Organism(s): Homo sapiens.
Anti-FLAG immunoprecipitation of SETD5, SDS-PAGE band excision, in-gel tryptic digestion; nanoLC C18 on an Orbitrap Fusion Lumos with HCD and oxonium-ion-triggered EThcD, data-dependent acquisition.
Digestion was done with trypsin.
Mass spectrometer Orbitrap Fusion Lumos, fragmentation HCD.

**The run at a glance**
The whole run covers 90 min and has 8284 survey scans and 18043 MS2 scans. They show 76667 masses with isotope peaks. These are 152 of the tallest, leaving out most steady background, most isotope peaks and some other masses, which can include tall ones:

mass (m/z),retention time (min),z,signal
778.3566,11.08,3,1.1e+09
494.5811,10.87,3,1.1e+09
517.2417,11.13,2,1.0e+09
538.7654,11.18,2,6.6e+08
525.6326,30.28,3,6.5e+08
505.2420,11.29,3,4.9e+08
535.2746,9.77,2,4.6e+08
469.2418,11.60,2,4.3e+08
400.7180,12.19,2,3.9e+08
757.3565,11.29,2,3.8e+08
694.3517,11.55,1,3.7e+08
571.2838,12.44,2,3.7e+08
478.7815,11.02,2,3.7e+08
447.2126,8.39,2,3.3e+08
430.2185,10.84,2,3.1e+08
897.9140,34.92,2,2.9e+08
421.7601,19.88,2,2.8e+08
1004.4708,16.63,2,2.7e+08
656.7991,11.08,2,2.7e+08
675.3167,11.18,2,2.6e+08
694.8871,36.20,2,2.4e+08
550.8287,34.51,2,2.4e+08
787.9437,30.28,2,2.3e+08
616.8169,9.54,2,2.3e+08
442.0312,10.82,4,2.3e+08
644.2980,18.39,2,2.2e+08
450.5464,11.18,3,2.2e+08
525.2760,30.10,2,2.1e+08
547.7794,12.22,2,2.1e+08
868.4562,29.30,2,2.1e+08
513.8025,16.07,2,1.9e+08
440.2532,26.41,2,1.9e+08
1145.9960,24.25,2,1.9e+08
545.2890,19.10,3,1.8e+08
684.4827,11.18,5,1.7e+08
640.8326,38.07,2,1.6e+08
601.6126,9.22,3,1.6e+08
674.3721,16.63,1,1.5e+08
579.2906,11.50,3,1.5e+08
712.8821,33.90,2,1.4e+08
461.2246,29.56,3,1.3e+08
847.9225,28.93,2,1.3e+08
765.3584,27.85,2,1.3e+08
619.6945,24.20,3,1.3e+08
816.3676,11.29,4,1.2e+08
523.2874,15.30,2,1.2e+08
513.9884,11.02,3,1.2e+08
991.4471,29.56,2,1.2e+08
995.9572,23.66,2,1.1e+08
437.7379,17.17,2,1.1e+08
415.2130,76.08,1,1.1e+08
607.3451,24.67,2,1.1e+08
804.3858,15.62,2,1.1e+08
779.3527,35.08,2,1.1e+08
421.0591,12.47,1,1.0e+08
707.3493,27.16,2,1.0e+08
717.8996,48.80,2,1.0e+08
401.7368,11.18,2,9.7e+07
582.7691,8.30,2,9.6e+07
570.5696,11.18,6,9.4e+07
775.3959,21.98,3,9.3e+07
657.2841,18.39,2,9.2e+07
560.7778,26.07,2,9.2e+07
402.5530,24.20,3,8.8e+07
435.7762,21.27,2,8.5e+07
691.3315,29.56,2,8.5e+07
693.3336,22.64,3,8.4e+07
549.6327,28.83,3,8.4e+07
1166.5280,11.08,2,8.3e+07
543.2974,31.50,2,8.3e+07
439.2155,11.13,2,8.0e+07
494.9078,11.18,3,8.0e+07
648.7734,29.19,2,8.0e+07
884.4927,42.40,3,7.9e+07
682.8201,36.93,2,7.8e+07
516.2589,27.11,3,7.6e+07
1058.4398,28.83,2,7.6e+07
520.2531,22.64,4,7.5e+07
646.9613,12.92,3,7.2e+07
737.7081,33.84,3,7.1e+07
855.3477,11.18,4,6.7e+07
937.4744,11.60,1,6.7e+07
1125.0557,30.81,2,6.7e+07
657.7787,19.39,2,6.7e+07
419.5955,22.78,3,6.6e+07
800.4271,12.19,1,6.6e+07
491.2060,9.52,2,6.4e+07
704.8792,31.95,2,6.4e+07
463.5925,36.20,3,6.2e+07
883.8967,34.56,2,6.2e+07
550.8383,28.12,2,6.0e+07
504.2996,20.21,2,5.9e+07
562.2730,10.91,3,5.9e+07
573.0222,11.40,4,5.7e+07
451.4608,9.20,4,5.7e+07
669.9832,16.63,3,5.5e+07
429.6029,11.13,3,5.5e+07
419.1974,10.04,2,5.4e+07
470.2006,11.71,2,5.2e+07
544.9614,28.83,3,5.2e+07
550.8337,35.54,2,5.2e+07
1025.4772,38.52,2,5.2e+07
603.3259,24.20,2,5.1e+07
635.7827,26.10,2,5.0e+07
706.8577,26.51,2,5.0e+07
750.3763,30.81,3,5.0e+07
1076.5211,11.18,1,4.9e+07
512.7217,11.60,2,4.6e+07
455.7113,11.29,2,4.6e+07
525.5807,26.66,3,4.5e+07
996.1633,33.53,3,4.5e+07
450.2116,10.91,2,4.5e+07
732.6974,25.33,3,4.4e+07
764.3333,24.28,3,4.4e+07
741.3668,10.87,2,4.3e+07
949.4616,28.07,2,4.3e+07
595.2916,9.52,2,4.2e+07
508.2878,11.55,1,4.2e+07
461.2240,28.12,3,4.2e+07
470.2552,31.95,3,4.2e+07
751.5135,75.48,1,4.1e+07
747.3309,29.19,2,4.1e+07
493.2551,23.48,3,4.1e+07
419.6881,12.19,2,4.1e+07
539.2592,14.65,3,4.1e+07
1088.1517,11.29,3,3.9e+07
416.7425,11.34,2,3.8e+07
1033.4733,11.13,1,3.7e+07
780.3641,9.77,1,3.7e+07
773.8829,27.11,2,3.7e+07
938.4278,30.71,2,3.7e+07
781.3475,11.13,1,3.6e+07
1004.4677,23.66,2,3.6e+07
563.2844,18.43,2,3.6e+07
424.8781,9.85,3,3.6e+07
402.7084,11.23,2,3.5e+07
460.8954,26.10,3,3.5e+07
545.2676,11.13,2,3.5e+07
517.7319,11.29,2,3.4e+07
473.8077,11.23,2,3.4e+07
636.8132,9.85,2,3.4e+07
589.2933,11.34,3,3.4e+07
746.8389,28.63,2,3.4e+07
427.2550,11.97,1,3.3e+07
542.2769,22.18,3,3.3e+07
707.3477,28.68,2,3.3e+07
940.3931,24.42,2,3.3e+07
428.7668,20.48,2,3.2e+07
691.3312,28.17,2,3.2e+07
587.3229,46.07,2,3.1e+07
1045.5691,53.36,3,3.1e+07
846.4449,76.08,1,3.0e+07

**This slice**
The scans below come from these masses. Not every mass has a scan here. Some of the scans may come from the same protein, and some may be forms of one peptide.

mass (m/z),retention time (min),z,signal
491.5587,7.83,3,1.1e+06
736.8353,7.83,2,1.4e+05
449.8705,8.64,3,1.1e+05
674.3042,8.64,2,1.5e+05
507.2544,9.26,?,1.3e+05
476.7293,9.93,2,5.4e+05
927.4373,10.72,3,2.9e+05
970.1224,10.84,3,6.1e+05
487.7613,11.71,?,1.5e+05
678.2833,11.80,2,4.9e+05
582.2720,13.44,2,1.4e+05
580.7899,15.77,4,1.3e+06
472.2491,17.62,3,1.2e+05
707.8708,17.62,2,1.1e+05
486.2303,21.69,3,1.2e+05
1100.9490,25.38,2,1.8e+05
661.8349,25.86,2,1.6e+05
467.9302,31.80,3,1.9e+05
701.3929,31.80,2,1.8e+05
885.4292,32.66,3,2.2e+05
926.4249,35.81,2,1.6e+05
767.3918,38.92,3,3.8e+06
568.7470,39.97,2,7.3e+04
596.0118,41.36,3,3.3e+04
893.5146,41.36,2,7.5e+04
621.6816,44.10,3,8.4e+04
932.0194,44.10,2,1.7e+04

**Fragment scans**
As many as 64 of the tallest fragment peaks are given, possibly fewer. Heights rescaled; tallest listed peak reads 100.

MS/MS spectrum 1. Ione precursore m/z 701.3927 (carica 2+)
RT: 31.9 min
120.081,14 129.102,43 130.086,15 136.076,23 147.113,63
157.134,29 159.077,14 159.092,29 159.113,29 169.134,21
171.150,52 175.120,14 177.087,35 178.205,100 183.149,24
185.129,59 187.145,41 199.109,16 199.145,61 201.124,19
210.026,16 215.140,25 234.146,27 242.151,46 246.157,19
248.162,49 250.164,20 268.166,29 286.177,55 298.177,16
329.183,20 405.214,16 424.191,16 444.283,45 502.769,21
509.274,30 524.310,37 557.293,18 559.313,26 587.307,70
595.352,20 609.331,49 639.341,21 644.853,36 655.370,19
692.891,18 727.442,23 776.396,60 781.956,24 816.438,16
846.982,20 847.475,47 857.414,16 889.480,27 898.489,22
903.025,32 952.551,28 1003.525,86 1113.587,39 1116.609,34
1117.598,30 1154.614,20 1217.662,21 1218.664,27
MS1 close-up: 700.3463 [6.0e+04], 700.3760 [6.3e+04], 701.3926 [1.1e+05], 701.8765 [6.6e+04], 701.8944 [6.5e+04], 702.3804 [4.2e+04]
Annotation: 147.113 y1 +K | 248.162 y2 +T | 524.310 y4 +YL | 639.341 y5 +D | 776.396 y6 +H | 889.480 y7 +I | 1003.525 y8 +N | 1116.609 y9 +L | 1217.662 y10 +T | 609.331 y10++ | 644.853 y11++ +A | 185.129 b2 +LA | 286.177 b3 +T | 129.102 y1-H2O | 130.086 y1-NH3 | 268.166 b3-H2O | 157.134 a2 | 329.183 internal TLN | 136.076 imm(Y) | 1218.664 y10 isotope
Candidates:
#1 LATLNIHDYLTK (confidence 99%)
From: Anaphase-promoting complex subunit 1 (ANAPC1, Q9H1A4)

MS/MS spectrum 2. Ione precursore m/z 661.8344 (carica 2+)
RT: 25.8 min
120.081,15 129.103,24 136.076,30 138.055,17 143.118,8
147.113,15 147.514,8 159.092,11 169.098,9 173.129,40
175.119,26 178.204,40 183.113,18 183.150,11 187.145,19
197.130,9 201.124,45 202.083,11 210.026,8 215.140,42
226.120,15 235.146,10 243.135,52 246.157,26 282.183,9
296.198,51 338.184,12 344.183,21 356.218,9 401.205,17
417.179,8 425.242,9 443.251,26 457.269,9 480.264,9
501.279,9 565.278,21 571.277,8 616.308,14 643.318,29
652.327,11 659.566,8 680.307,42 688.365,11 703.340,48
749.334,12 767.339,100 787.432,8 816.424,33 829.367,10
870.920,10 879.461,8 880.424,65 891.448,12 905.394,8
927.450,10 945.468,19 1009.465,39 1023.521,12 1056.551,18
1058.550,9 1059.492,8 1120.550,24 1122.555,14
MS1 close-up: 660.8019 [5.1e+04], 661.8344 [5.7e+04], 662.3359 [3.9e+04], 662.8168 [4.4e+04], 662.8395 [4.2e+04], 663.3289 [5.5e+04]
Annotation: 175.119 y1 +R | 565.278 y5 | 680.307 y6 +N(+0.98) | 767.339 y7 +S | 880.424 y8 +L | 1009.465 y9 +E | 1122.555 y10 +L | 201.124 b2 +VT | 443.251 b4 +LE | 501.279 y5-CH4SO | 616.308 y6-CH4SO | 703.340 y7-CH4SO | 749.334 y7-H2O | 816.424 y8-CH4SO | 945.468 y9-CH4SO | 1058.550 y10-CH4SO | 183.113 b2-H2O | 296.198 b3-H2O | 425.242 b4-H2O | 173.129 a2 | 344.183 internal TLE | 356.218 internal LEL | 457.269 internal TLEL
Candidates:
#1 VTLELSN(+0.98)GSM(+15.99)VR (confidence 99%)
From: Anaphase-promoting complex subunit 1 (ANAPC1, Q9H1A4)

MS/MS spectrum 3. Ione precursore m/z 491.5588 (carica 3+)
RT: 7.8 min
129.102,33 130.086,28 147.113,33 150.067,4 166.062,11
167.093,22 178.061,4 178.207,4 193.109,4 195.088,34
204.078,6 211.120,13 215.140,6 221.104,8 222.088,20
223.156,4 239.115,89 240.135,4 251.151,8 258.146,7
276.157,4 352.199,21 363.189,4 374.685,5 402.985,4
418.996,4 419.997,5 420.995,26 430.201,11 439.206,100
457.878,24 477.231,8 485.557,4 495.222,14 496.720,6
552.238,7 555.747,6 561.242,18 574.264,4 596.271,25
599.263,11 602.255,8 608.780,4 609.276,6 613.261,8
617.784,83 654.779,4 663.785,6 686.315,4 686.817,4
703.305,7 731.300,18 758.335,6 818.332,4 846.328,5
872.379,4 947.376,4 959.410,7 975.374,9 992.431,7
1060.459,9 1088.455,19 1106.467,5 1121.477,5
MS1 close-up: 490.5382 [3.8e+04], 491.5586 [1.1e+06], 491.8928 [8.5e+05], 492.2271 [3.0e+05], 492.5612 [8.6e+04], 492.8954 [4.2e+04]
Annotation: 147.113 y1 +K | 276.157 y2 +E | 363.189 y3 +S | 477.231 y4 +N | 374.685 y6++ +RD | 439.206 y7++ +E | 992.431 y8 +D | 496.720 y8++ | 1121.477 y9 +E | 561.242 y9++ | 617.784 y10++ +L | 686.315 y11++ +H | 457.878 y11+++ | 239.115 b2 +TH | 352.199 b3 +L | 596.271 b5 +ED | 555.747 b9++ | 599.263 b10++ +S | 663.785 b11++ +E | 129.102 y1-H2O | 130.086 y1-NH3 | 258.146 y2-H2O | 430.201 y7-H2O++ | 552.238 y9-H2O++ | 608.780 y10-H2O++ | 609.276 y10-NH3++ | 221.104 b2-H2O | 654.779 b11-H2O++ | 211.120 a2 | 485.557 precursor-H2O+++ | 223.156 internal HL-CO | 251.151 internal HL | 495.222 internal HLED | 686.817 y11++ isotope
Candidates:
#1 THLEDERDNSEK (confidence 99%)
From: RecQ-like DNA helicase BLM (BLM, P54132)

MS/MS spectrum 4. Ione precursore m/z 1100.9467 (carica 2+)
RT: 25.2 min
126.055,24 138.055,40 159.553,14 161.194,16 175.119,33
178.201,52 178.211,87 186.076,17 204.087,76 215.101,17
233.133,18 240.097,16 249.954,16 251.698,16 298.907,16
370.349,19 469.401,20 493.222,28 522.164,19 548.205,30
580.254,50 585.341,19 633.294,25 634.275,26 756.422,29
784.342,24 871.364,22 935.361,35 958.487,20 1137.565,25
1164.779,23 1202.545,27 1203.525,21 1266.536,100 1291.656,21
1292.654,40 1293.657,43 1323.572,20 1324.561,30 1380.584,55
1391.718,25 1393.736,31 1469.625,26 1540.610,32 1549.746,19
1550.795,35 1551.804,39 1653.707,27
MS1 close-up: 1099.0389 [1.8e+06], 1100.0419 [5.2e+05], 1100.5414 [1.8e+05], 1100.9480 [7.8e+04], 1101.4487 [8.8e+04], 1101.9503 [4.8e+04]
Annotation: 175.119 y1 +R | 493.222 y4 +GM(+15.99)N | 580.254 y5 +S | 784.342 y7 +GF | 1266.536 y11 | 1323.572 y12 +G | 1380.584 y13 +G | 1540.610 y14 +C(+57.02) | 1653.707 y15 +L | 548.205 b5 | 935.361 b9 | 1202.545 y11-CH4SO | 871.364 b9-CH4SO
Candidates:
#1 GDVEM(+15.99)LC(+57.02)GGPPC(+57.02)QGFSGM(+15.99)NR (confidence 90%)
From: DNA (cytosine-5)-methyltransferase 1 (DNMT1, P26358)

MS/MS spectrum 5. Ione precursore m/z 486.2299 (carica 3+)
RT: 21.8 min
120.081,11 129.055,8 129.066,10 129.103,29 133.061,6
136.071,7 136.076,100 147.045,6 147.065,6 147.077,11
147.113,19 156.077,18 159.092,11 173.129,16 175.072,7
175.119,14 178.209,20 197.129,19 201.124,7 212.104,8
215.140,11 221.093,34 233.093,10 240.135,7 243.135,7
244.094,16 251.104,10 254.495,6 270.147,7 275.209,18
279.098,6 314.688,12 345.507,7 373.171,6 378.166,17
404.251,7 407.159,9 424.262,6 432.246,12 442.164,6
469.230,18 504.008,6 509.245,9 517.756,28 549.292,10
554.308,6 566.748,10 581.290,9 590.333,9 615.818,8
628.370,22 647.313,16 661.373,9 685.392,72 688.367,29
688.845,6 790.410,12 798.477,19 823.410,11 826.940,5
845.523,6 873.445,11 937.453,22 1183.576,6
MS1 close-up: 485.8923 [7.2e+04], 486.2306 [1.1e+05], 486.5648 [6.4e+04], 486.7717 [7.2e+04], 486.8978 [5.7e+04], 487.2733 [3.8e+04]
Annotation: 147.113 y1 +K | 275.209 y2 +K | 404.251 y3 +E | 590.333 y4 +W | 661.373 y5 +A | 790.410 y6 +E | 937.453 y7 +M(+15.99) | 469.230 y7++ | 647.313 y10++ +DQL | 279.098 b2 +YD | 407.159 b3 +Q | 129.103 y1-H2O | 873.445 y7-CH4SO | 581.290 y9-NH3++ | 251.104 a2 | 136.076 imm(Y) | 159.092 imm(W)
Candidates:
#1 YDQLM(+15.99)EAWEKK (confidence 99%)
From: Nuclear receptor corepressor 2 (NCOR2, Q9Y618) (or a close relative)

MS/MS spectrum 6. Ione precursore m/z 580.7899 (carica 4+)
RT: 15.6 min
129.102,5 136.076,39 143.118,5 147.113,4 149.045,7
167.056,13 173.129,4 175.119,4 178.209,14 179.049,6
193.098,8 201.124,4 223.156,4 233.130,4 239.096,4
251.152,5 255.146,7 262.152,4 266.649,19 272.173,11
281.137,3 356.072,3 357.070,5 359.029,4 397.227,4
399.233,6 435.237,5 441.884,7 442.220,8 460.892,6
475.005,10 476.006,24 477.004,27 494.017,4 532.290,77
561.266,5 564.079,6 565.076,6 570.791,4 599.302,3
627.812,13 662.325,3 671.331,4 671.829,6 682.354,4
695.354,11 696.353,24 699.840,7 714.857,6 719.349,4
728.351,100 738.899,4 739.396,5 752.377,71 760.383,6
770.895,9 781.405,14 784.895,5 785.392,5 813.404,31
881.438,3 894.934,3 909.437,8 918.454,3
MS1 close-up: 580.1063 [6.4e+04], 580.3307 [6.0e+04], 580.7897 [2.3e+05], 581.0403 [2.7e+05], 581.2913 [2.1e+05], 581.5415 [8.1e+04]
Annotation: none
Candidates: not identified

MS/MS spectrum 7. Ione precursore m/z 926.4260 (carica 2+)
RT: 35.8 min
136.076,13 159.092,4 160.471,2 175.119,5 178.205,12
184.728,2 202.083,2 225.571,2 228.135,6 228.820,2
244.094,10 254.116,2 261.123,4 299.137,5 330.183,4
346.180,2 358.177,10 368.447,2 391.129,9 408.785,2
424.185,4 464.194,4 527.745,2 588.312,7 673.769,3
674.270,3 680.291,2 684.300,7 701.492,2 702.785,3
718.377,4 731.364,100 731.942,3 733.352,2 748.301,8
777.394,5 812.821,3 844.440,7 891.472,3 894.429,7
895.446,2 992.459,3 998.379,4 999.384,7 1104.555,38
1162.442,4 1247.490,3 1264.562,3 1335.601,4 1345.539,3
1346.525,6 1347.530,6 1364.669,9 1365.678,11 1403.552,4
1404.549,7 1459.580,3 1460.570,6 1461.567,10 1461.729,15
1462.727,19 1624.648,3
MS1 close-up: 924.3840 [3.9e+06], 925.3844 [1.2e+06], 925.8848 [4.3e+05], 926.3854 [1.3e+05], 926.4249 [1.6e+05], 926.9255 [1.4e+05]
Annotation: 175.119 y1 +R | 464.194 y3 +C(+57.02)E | 844.440 y7 | 1104.555 y9 +PY | 1364.669 y11 +PY | 1461.729 y12 +P | 244.094 b3 +GEG | 391.129 b4 +M(+15.99) | 748.301 b7 +PPY | 424.185 b5-CH4SO | 684.300 b7-CH4SO | 894.429 precursor-CH4SO++ | 261.123 internal PY | 358.177 internal PPY | 136.076 imm(Y) | 1365.678 y11 isotope | 1462.727 y12 isotope
Candidates:
#1 GEGM(+15.99)PPYPYLPGIC(+57.02)ER (confidence 99%)
From: Anaphase-promoting complex subunit 1 (ANAPC1, Q9H1A4)

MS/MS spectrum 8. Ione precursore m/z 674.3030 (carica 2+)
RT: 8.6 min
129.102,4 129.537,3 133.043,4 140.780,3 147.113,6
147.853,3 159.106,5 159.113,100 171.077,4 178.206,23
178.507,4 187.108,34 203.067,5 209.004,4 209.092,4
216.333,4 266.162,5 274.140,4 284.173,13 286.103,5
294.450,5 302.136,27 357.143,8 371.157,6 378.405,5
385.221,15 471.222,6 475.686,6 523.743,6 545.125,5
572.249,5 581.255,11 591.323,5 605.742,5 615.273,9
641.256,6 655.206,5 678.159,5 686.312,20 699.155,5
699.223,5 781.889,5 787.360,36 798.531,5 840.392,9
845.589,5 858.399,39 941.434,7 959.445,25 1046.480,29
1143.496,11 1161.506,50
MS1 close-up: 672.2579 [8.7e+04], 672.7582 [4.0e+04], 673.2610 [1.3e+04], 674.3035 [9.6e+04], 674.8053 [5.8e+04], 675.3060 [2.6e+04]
Annotation: 147.113 y1 +K | 284.173 y2 +H | 385.221 y3 +T | 615.273 y5 +DD | 686.312 y6 +A | 787.360 y7 +T | 858.399 y8 +A | 959.445 y9 +T | 1046.480 y10 +S | 523.743 y10++ | 1161.506 y11 +D | 581.255 y11++ | 187.108 b2 +SV | 302.136 b3 +D | 129.102 y1-H2O | 266.162 y2-H2O | 840.392 y8-H2O | 941.434 y9-H2O | 471.222 y9-H2O++ | 1143.496 y11-H2O | 572.249 y11-H2O++ | 371.157 b4-H2O | 159.113 a2 | 274.140 a3 | 203.067 internal DS
Candidates:
#1 SVDSTATADDTHK (confidence 99%)
From: Erbin (ERBIN, Q96RT1)

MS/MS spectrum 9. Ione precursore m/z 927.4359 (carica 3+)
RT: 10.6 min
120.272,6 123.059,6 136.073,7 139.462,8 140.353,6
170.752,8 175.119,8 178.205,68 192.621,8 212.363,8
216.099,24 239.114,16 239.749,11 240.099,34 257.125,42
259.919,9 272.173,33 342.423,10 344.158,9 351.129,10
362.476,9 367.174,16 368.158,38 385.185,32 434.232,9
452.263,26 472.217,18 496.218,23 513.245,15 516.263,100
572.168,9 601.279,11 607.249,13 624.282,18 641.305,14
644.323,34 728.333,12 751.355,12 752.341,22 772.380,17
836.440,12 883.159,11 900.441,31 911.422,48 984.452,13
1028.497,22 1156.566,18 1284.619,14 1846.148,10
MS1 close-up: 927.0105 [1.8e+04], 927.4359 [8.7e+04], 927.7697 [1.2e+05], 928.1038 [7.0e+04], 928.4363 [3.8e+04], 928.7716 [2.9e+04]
Annotation: 175.119 y1 +R | 272.173 y2 +P | 516.263 y4 +PM(+15.99) | 644.323 y5 +Q | 772.380 y6 +Q | 900.441 y7 +Q | 1028.497 y8 +Q | 1156.566 y9 +Q | 1284.619 y10 +Q | 216.099 b2 +SQ | 344.158 b3 +Q | 472.217 b4 +Q | 728.333 b6 +QQ | 984.452 b8 +QQ | 452.263 y4-CH4SO | 836.440 y7-CH4SO | 385.185 internal QQQ | 513.245 internal QQQQ
Candidates:
#1 SQQQQQQQQQQQQQQQQQPM(+15.99)PR (confidence 99%)
From: Nuclear receptor corepressor 2 (NCOR2, Q9Y618)

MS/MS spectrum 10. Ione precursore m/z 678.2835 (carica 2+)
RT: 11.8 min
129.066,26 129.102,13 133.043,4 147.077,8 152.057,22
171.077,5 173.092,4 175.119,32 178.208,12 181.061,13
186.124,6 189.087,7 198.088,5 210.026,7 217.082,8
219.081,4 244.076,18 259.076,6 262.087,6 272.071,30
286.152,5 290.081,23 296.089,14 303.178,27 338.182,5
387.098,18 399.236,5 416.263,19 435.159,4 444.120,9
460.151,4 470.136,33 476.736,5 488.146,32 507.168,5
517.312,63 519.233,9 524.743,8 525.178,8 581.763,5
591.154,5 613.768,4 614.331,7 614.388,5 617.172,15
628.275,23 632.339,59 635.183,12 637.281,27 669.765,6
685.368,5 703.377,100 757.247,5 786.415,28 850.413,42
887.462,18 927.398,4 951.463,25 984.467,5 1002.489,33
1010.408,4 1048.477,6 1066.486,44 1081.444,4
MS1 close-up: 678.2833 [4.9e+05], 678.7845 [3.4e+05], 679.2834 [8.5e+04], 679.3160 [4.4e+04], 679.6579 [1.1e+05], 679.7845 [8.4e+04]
Annotation: 175.119 y1 +R | 303.178 y2 +Q | 416.263 y3 +L | 517.312 y4 +T | 632.339 y5 +D | 703.377 y6 +A | 850.413 y7 +M(+15.99) | 951.463 y8 +T | 1066.486 y9 +D | 613.768 y10++ +C(+57.02) | 290.081 b2 +EC(+57.02) | 286.152 y2-NH3 | 399.236 y3-NH3 | 614.331 y5-H2O | 685.368 y6-H2O | 786.415 y7-CH4SO | 887.462 y8-CH4SO | 1002.489 y9-CH4SO | 1048.477 y9-H2O | 524.743 y9-H2O++ | 581.763 y10-CH4SO++ | 272.071 b2-H2O | 387.098 b3-H2O | 488.146 b4-H2O | 635.183 b5-H2O | 262.087 a2 | 669.765 precursor-NH3++ | 189.087 internal DT-CO | 217.082 internal DT | 219.081 internal M(+15.99)A | 435.159 internal DTM(+15.99)A | 133.043 imm(C(cam))
Candidates:
#1 EC(+57.02)DTM(+15.99)ADTLQR (confidence 99%)
From: RecQ-like DNA helicase BLM (BLM, P54132)

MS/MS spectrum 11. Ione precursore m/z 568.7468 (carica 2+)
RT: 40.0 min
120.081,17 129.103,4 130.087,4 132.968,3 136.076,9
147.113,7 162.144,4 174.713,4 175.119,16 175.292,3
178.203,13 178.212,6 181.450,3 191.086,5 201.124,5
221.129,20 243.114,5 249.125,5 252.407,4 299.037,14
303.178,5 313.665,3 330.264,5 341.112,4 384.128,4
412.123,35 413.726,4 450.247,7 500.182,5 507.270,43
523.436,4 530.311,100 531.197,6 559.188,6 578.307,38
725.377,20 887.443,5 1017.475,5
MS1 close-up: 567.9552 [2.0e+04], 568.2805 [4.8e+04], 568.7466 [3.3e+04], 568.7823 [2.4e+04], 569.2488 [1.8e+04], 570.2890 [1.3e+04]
Annotation: 175.119 y1 +R | 303.178 y2 +Q | 450.247 y3 +F | 507.270 y4 +G | 578.307 y5 +A | 725.377 y6 +F | 299.037 b2 +M(+15.99)C(+47.98) | 412.123 b3 +L | 559.188 b4 +F | 384.128 a3 | 531.197 a4 | 120.081 imm(F)
Candidates:
#1 M(+15.99)C(+47.98)LFAGFQR (confidence 90%)
From: Heterogeneous nuclear ribonucleoprotein U (HNRNPU, Q00839)

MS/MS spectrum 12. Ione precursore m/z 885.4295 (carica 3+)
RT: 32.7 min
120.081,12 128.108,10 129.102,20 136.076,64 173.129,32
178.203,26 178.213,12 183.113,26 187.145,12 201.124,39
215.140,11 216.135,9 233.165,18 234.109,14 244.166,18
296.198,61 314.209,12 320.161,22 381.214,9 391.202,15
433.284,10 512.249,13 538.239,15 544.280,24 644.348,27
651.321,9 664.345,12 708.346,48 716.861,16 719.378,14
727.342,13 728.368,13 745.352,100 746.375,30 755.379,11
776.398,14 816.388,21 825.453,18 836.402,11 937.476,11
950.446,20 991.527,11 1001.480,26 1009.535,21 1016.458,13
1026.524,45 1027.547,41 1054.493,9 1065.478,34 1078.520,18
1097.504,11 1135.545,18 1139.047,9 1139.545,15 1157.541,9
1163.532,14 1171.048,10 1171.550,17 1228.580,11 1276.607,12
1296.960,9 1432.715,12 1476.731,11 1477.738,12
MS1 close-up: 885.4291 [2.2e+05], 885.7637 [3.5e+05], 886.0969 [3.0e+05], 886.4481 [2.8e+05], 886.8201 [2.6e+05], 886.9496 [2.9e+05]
Annotation: 244.166 y2 +PK | 391.202 y3 +M(+15.99) | 538.239 y4 +M(+15.99) | 651.321 y5 +L | 708.346 y6 +G | 836.402 y7 +Q | 950.446 y8 +N | 1065.478 y9 +D | 1097.504 y20++ | 1171.048 y21++ +F | 201.124 b2 +VT | 314.209 b3 +L | 1476.731 b14 | 129.102 y1-H2O | 644.348 y6-CH4SO | 1001.480 y9-CH4SO | 1139.047 y21-CH4SO++ | 183.113 b2-H2O | 296.198 b3-H2O | 173.129 a2 | 120.081 imm(F) | 1139.545 y21-CH4SO++ isotope | 1171.550 y21++ isotope | 1477.738 b14 isotope
Candidates:
#1 VTLFSDSKPLGSEDIDNQGLM(+15.99)M(+15.99)PK (confidence 99%)
From: Ribosome biogenesis protein BMS1 homolog (BMS1, Q14692)

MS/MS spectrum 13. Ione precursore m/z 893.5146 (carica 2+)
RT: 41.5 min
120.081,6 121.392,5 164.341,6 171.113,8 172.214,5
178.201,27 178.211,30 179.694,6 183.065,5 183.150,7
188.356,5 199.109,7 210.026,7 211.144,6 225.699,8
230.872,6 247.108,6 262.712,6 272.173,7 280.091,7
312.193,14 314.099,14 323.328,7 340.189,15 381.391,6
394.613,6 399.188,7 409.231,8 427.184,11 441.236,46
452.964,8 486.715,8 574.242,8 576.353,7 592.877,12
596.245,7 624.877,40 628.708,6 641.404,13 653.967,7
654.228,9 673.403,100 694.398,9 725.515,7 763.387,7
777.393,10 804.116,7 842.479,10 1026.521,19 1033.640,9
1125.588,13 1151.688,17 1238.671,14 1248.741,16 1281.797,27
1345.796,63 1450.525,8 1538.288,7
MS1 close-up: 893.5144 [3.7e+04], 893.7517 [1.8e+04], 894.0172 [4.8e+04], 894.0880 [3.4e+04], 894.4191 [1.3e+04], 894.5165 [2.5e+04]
Annotation: 842.479 y8 | 1151.688 y11 +PIV | 576.353 y11++ | 1248.741 y12 +P | 624.877 y12++ | 1345.796 y13 +P | 673.403 y13++ | 199.109 b2 +TP | 312.193 b3 +L | 441.236 b4 +E | 592.877 y12-CH4SO++ | 1281.797 y13-CH4SO | 641.404 y13-CH4SO++ | 171.113 a2 | 183.150 internal PL-CO | 211.144 internal PL | 340.189 internal PLE
Candidates:
#1 TPLEPPPIVVVVM(+15.99)GPPK (confidence 90%)
From: Ribosome biogenesis protein BMS1 homolog (BMS1, Q14692)

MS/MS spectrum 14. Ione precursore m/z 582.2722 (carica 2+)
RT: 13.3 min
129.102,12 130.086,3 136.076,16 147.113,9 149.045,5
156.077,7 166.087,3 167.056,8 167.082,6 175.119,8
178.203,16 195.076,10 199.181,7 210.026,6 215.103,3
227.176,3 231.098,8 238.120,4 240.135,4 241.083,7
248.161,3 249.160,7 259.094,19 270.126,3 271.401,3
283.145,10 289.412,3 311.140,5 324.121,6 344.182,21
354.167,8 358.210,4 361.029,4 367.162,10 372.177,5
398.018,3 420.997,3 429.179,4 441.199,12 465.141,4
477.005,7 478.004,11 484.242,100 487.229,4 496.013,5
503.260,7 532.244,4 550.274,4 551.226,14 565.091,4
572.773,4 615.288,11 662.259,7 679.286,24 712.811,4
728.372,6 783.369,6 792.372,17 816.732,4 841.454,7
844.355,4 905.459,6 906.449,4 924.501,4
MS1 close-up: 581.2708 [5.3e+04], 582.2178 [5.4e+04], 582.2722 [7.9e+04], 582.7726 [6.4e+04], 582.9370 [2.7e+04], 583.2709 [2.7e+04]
Annotation: 175.119 y1 +R | 551.226 y4 +NM(+15.99)D | 679.286 y5 +Q | 792.372 y6 +I | 905.459 y7 +L | 259.094 b2 +EE | 372.177 b3 +L | 487.229 y4-CH4SO | 615.288 y5-CH4SO | 662.259 y5-NH3 | 728.372 y6-CH4SO | 841.454 y7-CH4SO | 241.083 b2-H2O | 354.167 b3-H2O | 231.098 a2 | 344.182 a3 | 550.274 precursor-CH4SO++
Candidates:
#1 EELIQNM(+15.99)DR (confidence 99%)
From: Nuclear receptor corepressor 2 (NCOR2, Q9Y618)

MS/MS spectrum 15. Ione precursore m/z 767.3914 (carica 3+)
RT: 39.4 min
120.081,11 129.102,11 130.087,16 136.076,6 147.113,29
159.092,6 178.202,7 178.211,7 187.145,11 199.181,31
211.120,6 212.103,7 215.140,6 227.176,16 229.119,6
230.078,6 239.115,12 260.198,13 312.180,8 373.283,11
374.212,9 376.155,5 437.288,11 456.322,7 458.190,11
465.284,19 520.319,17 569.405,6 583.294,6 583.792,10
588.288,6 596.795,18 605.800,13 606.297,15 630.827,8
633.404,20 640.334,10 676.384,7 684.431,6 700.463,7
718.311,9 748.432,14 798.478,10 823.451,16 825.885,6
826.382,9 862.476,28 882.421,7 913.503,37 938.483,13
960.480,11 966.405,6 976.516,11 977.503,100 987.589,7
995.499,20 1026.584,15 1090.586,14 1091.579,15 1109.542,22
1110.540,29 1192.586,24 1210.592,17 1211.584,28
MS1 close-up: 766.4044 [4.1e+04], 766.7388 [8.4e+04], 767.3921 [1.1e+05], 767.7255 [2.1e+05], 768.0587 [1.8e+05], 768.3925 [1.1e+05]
Annotation: none
Candidates: unknown

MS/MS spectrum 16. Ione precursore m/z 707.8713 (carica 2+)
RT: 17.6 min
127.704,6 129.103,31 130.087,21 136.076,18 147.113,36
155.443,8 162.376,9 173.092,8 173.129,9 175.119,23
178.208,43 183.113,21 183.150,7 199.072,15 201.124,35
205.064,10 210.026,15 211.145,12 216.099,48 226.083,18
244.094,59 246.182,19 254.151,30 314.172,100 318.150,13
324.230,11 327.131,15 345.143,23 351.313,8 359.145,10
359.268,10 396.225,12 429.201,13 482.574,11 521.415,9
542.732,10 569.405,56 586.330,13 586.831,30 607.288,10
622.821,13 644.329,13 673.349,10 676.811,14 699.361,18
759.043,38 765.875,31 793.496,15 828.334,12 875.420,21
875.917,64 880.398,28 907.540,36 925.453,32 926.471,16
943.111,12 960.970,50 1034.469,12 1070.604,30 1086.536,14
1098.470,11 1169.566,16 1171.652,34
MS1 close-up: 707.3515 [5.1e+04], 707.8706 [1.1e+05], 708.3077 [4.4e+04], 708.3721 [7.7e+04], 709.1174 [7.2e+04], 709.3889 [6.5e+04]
Annotation: 147.113 y1 +K | 246.182 y2 +V | 359.268 y3 +L | 569.405 y5 +PL | 793.496 y7 +SH | 907.540 y8 +N | 1070.604 y9 +Y | 1171.652 y10 +T | 586.330 y10++ | 244.094 b2 +NE | 345.143 b3 +T | 1169.566 b10 | 129.103 y1-H2O | 130.087 y1-NH3 | 226.083 b2-H2O | 327.131 b3-H2O | 828.334 b7-H2O | 216.099 a2 | 699.361 precursor-NH3++ | 324.230 internal PLL | 136.076 imm(Y)
Candidates:
#1 NETYNSHPLLVK (confidence 99%)
From: THO complex subunit 2 (THOC2, Q8NI27)

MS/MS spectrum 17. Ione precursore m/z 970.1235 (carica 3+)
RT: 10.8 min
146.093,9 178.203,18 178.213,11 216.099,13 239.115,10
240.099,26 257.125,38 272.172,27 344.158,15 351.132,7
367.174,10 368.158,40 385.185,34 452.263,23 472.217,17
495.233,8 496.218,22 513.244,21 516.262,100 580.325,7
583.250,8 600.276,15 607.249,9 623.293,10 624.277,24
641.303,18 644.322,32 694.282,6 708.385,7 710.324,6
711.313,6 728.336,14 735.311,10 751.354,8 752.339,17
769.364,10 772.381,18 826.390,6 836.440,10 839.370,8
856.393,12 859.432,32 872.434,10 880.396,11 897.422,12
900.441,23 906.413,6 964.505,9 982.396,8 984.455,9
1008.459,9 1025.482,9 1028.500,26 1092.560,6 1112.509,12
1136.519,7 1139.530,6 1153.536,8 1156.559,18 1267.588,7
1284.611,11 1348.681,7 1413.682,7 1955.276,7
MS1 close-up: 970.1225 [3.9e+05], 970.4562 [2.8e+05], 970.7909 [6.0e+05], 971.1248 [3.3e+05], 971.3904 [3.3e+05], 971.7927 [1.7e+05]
Compared with scan 9, this peptide measures about 128.06 Da heavier. The peaks in common include scan 9's y2, y4, y5, y6, y7, y8, y9 and y10.
Annotation: 272.172 y2 +PR | 516.262 y4 +PM(+15.99) | 644.322 y5 +Q | 772.381 y6 +Q | 900.441 y7 +Q | 1028.500 y8 +Q | 1156.559 y9 +Q | 1284.611 y10 +Q | 452.263 y4-CH4SO | 580.325 y5-CH4SO | 708.385 y6-CH4SO | 836.440 y7-CH4SO | 964.505 y8-CH4SO | 1092.560 y9-CH4SO | 1139.530 y9-NH3 | 1267.588 y10-NH3 | 1348.681 y11-CH4SO | 826.390 y13-NH3++ | 344.158 internal SQQ | 385.185 internal QQQ | 472.217 internal SQQQ | 513.244 internal QQQQ
Candidates:
#1 KSQQQQQQQQQQQQQQQQQPM(+15.99)PR (confidence 85%)
#2 other (confidence 15%)
From: Nuclear receptor corepressor 2 (NCOR2, Q9Y618)

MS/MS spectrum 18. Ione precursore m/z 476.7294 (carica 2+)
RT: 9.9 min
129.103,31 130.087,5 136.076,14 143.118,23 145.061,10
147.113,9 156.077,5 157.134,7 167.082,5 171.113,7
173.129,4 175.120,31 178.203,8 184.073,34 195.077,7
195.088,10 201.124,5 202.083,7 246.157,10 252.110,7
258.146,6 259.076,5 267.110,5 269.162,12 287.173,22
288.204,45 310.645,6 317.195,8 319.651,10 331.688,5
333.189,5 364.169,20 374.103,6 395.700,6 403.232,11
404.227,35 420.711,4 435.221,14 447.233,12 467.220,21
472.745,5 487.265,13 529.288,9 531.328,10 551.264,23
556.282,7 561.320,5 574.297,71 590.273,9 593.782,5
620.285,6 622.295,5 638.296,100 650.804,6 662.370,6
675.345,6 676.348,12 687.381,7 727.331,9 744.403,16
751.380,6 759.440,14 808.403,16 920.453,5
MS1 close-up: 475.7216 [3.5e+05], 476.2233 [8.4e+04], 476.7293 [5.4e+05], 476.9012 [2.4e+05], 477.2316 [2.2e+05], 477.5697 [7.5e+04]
Annotation: 175.120 y1 +R | 246.157 y2 +A | 317.195 y3 +A | 404.227 y4 +S | 551.264 y5 +M(+15.99) | 638.296 y6 +S | 319.651 y6++ | 751.380 y7 +L | 808.403 y8 +G | 145.061 b2 +GS | 202.083 b3 +G | 487.265 y5-CH4SO | 574.297 y6-CH4SO | 620.285 y6-H2O | 310.645 y6-H2O++ | 687.381 y7-CH4SO | 744.403 y8-CH4SO | 395.700 y8-H2O++ | 184.073 b3-H2O | 258.146 internal SGL
Candidates:
#1 GSGLSM(+15.99)SAAR (confidence 99%)
From: Nuclear receptor corepressor 2 (NCOR2, Q9Y618)

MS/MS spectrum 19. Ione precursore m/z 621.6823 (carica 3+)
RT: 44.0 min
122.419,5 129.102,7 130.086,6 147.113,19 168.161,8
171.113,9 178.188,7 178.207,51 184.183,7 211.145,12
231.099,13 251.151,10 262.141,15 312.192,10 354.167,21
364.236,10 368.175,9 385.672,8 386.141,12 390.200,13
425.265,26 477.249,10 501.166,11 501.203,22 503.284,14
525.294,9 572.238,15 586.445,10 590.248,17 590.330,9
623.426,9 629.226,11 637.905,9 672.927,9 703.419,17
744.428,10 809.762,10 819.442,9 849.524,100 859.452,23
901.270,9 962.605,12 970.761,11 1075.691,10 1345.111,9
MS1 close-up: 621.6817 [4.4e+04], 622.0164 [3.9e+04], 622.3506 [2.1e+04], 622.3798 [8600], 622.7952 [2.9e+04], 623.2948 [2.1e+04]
Annotation: 147.113 y1 +K | 623.426 y5 | 849.524 y7 +PE | 425.265 y7++ | 962.605 y8 +L | 1075.691 y9 +L | 590.248 b5 | 129.102 y1-H2O | 130.086 y1-NH3 | 354.167 b3-H2O | 501.203 b4-H2O | 572.238 b5-H2O | 231.099 a2 | 211.145 internal LP | 251.151 internal LH | 312.192 internal PTL | 364.236 internal LHL | 477.249 internal PELH | 590.330 internal PELHL | 703.419 internal PELHLL
Candidates:
#1 EELM(+15.99)APTLLPELHLLK (confidence 90%)
From: Anaphase-promoting complex subunit 1 (ANAPC1, Q9H1A4)

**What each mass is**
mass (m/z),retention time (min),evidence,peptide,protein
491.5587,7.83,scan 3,THLEDERDNSEK,BLM
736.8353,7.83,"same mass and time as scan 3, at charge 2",THLEDERDNSEK,BLM
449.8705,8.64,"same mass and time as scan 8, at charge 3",SVDSTATADDTHK,ERBIN
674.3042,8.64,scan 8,SVDSTATADDTHK,ERBIN
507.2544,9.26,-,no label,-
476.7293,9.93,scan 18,GSGLSM(+15.99)SAAR,NCOR2
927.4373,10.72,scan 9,SQQQQQQQQQQQQQQQQQPM(+15.99)PR,NCOR2
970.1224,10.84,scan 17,KSQQQQQQQQQQQQQQQQQPM(+15.99)PR,NCOR2
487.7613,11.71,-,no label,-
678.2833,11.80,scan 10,EC(+57.02)DTM(+15.99)ADTLQR,BLM
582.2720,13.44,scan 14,EELIQNM(+15.99)DR,NCOR2
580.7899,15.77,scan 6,no label,-
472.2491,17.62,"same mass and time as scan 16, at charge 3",NETYNSHPLLVK,THOC2
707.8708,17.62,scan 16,NETYNSHPLLVK,THOC2
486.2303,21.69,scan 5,YDQLM(+15.99)EAWEKK,NCOR2 (or a close relative)
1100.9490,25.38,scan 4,GDVEM(+15.99)LC(+57.02)GGPPC(+57.02)QGFSGM(+15.99)NR,DNMT1
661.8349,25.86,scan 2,VTLELSN(+0.98)GSM(+15.99)VR,ANAPC1
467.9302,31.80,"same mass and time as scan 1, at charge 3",LATLNIHDYLTK,ANAPC1
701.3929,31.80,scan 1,LATLNIHDYLTK,ANAPC1
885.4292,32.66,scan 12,VTLFSDSKPLGSEDIDNQGLM(+15.99)M(+15.99)PK,BMS1
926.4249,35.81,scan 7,GEGM(+15.99)PPYPYLPGIC(+57.02)ER,ANAPC1
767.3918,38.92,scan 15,no label,-
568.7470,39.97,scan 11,M(+15.99)C(+47.98)LFAGFQR,HNRNPU
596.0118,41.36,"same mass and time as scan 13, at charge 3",TPLEPPPIVVVVM(+15.99)GPPK,BMS1
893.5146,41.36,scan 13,TPLEPPPIVVVVM(+15.99)GPPK,BMS1
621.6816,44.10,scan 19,EELM(+15.99)APTLLPELHLLK,ANAPC1
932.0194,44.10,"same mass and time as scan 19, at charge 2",EELM(+15.99)APTLLPELHLLK,ANAPC1

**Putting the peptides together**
- Scans 1, 2, 7 and 19: 4 peptides of Anaphase-promoting complex subunit 1 (ANAPC1, Q9H1A4). These scans cover residues 595-606, 854-869, 1188-1199 and 1649-1664 of its 1944 residues.
- Scans 3 and 10: 2 peptides of RecQ-like DNA helicase BLM (BLM, P54132). These scans cover residues 260-271 and 900-910 of its 1417 residues.
- Scans 5, 9, 14, 17 and 18: 5 peptides of Nuclear receptor corepressor 2 (NCOR2, Q9Y618). These scans cover residues 170-178, 302-312, 358-367 and 492-514 of its 2514 residues. 1 of the peptides could also come from a close relative.
- Scans 12 and 13: 2 peptides of Ribosome biogenesis protein BMS1 homolog (BMS1, Q14692). These scans cover residues 76-92 and 392-415 of its 1282 residues.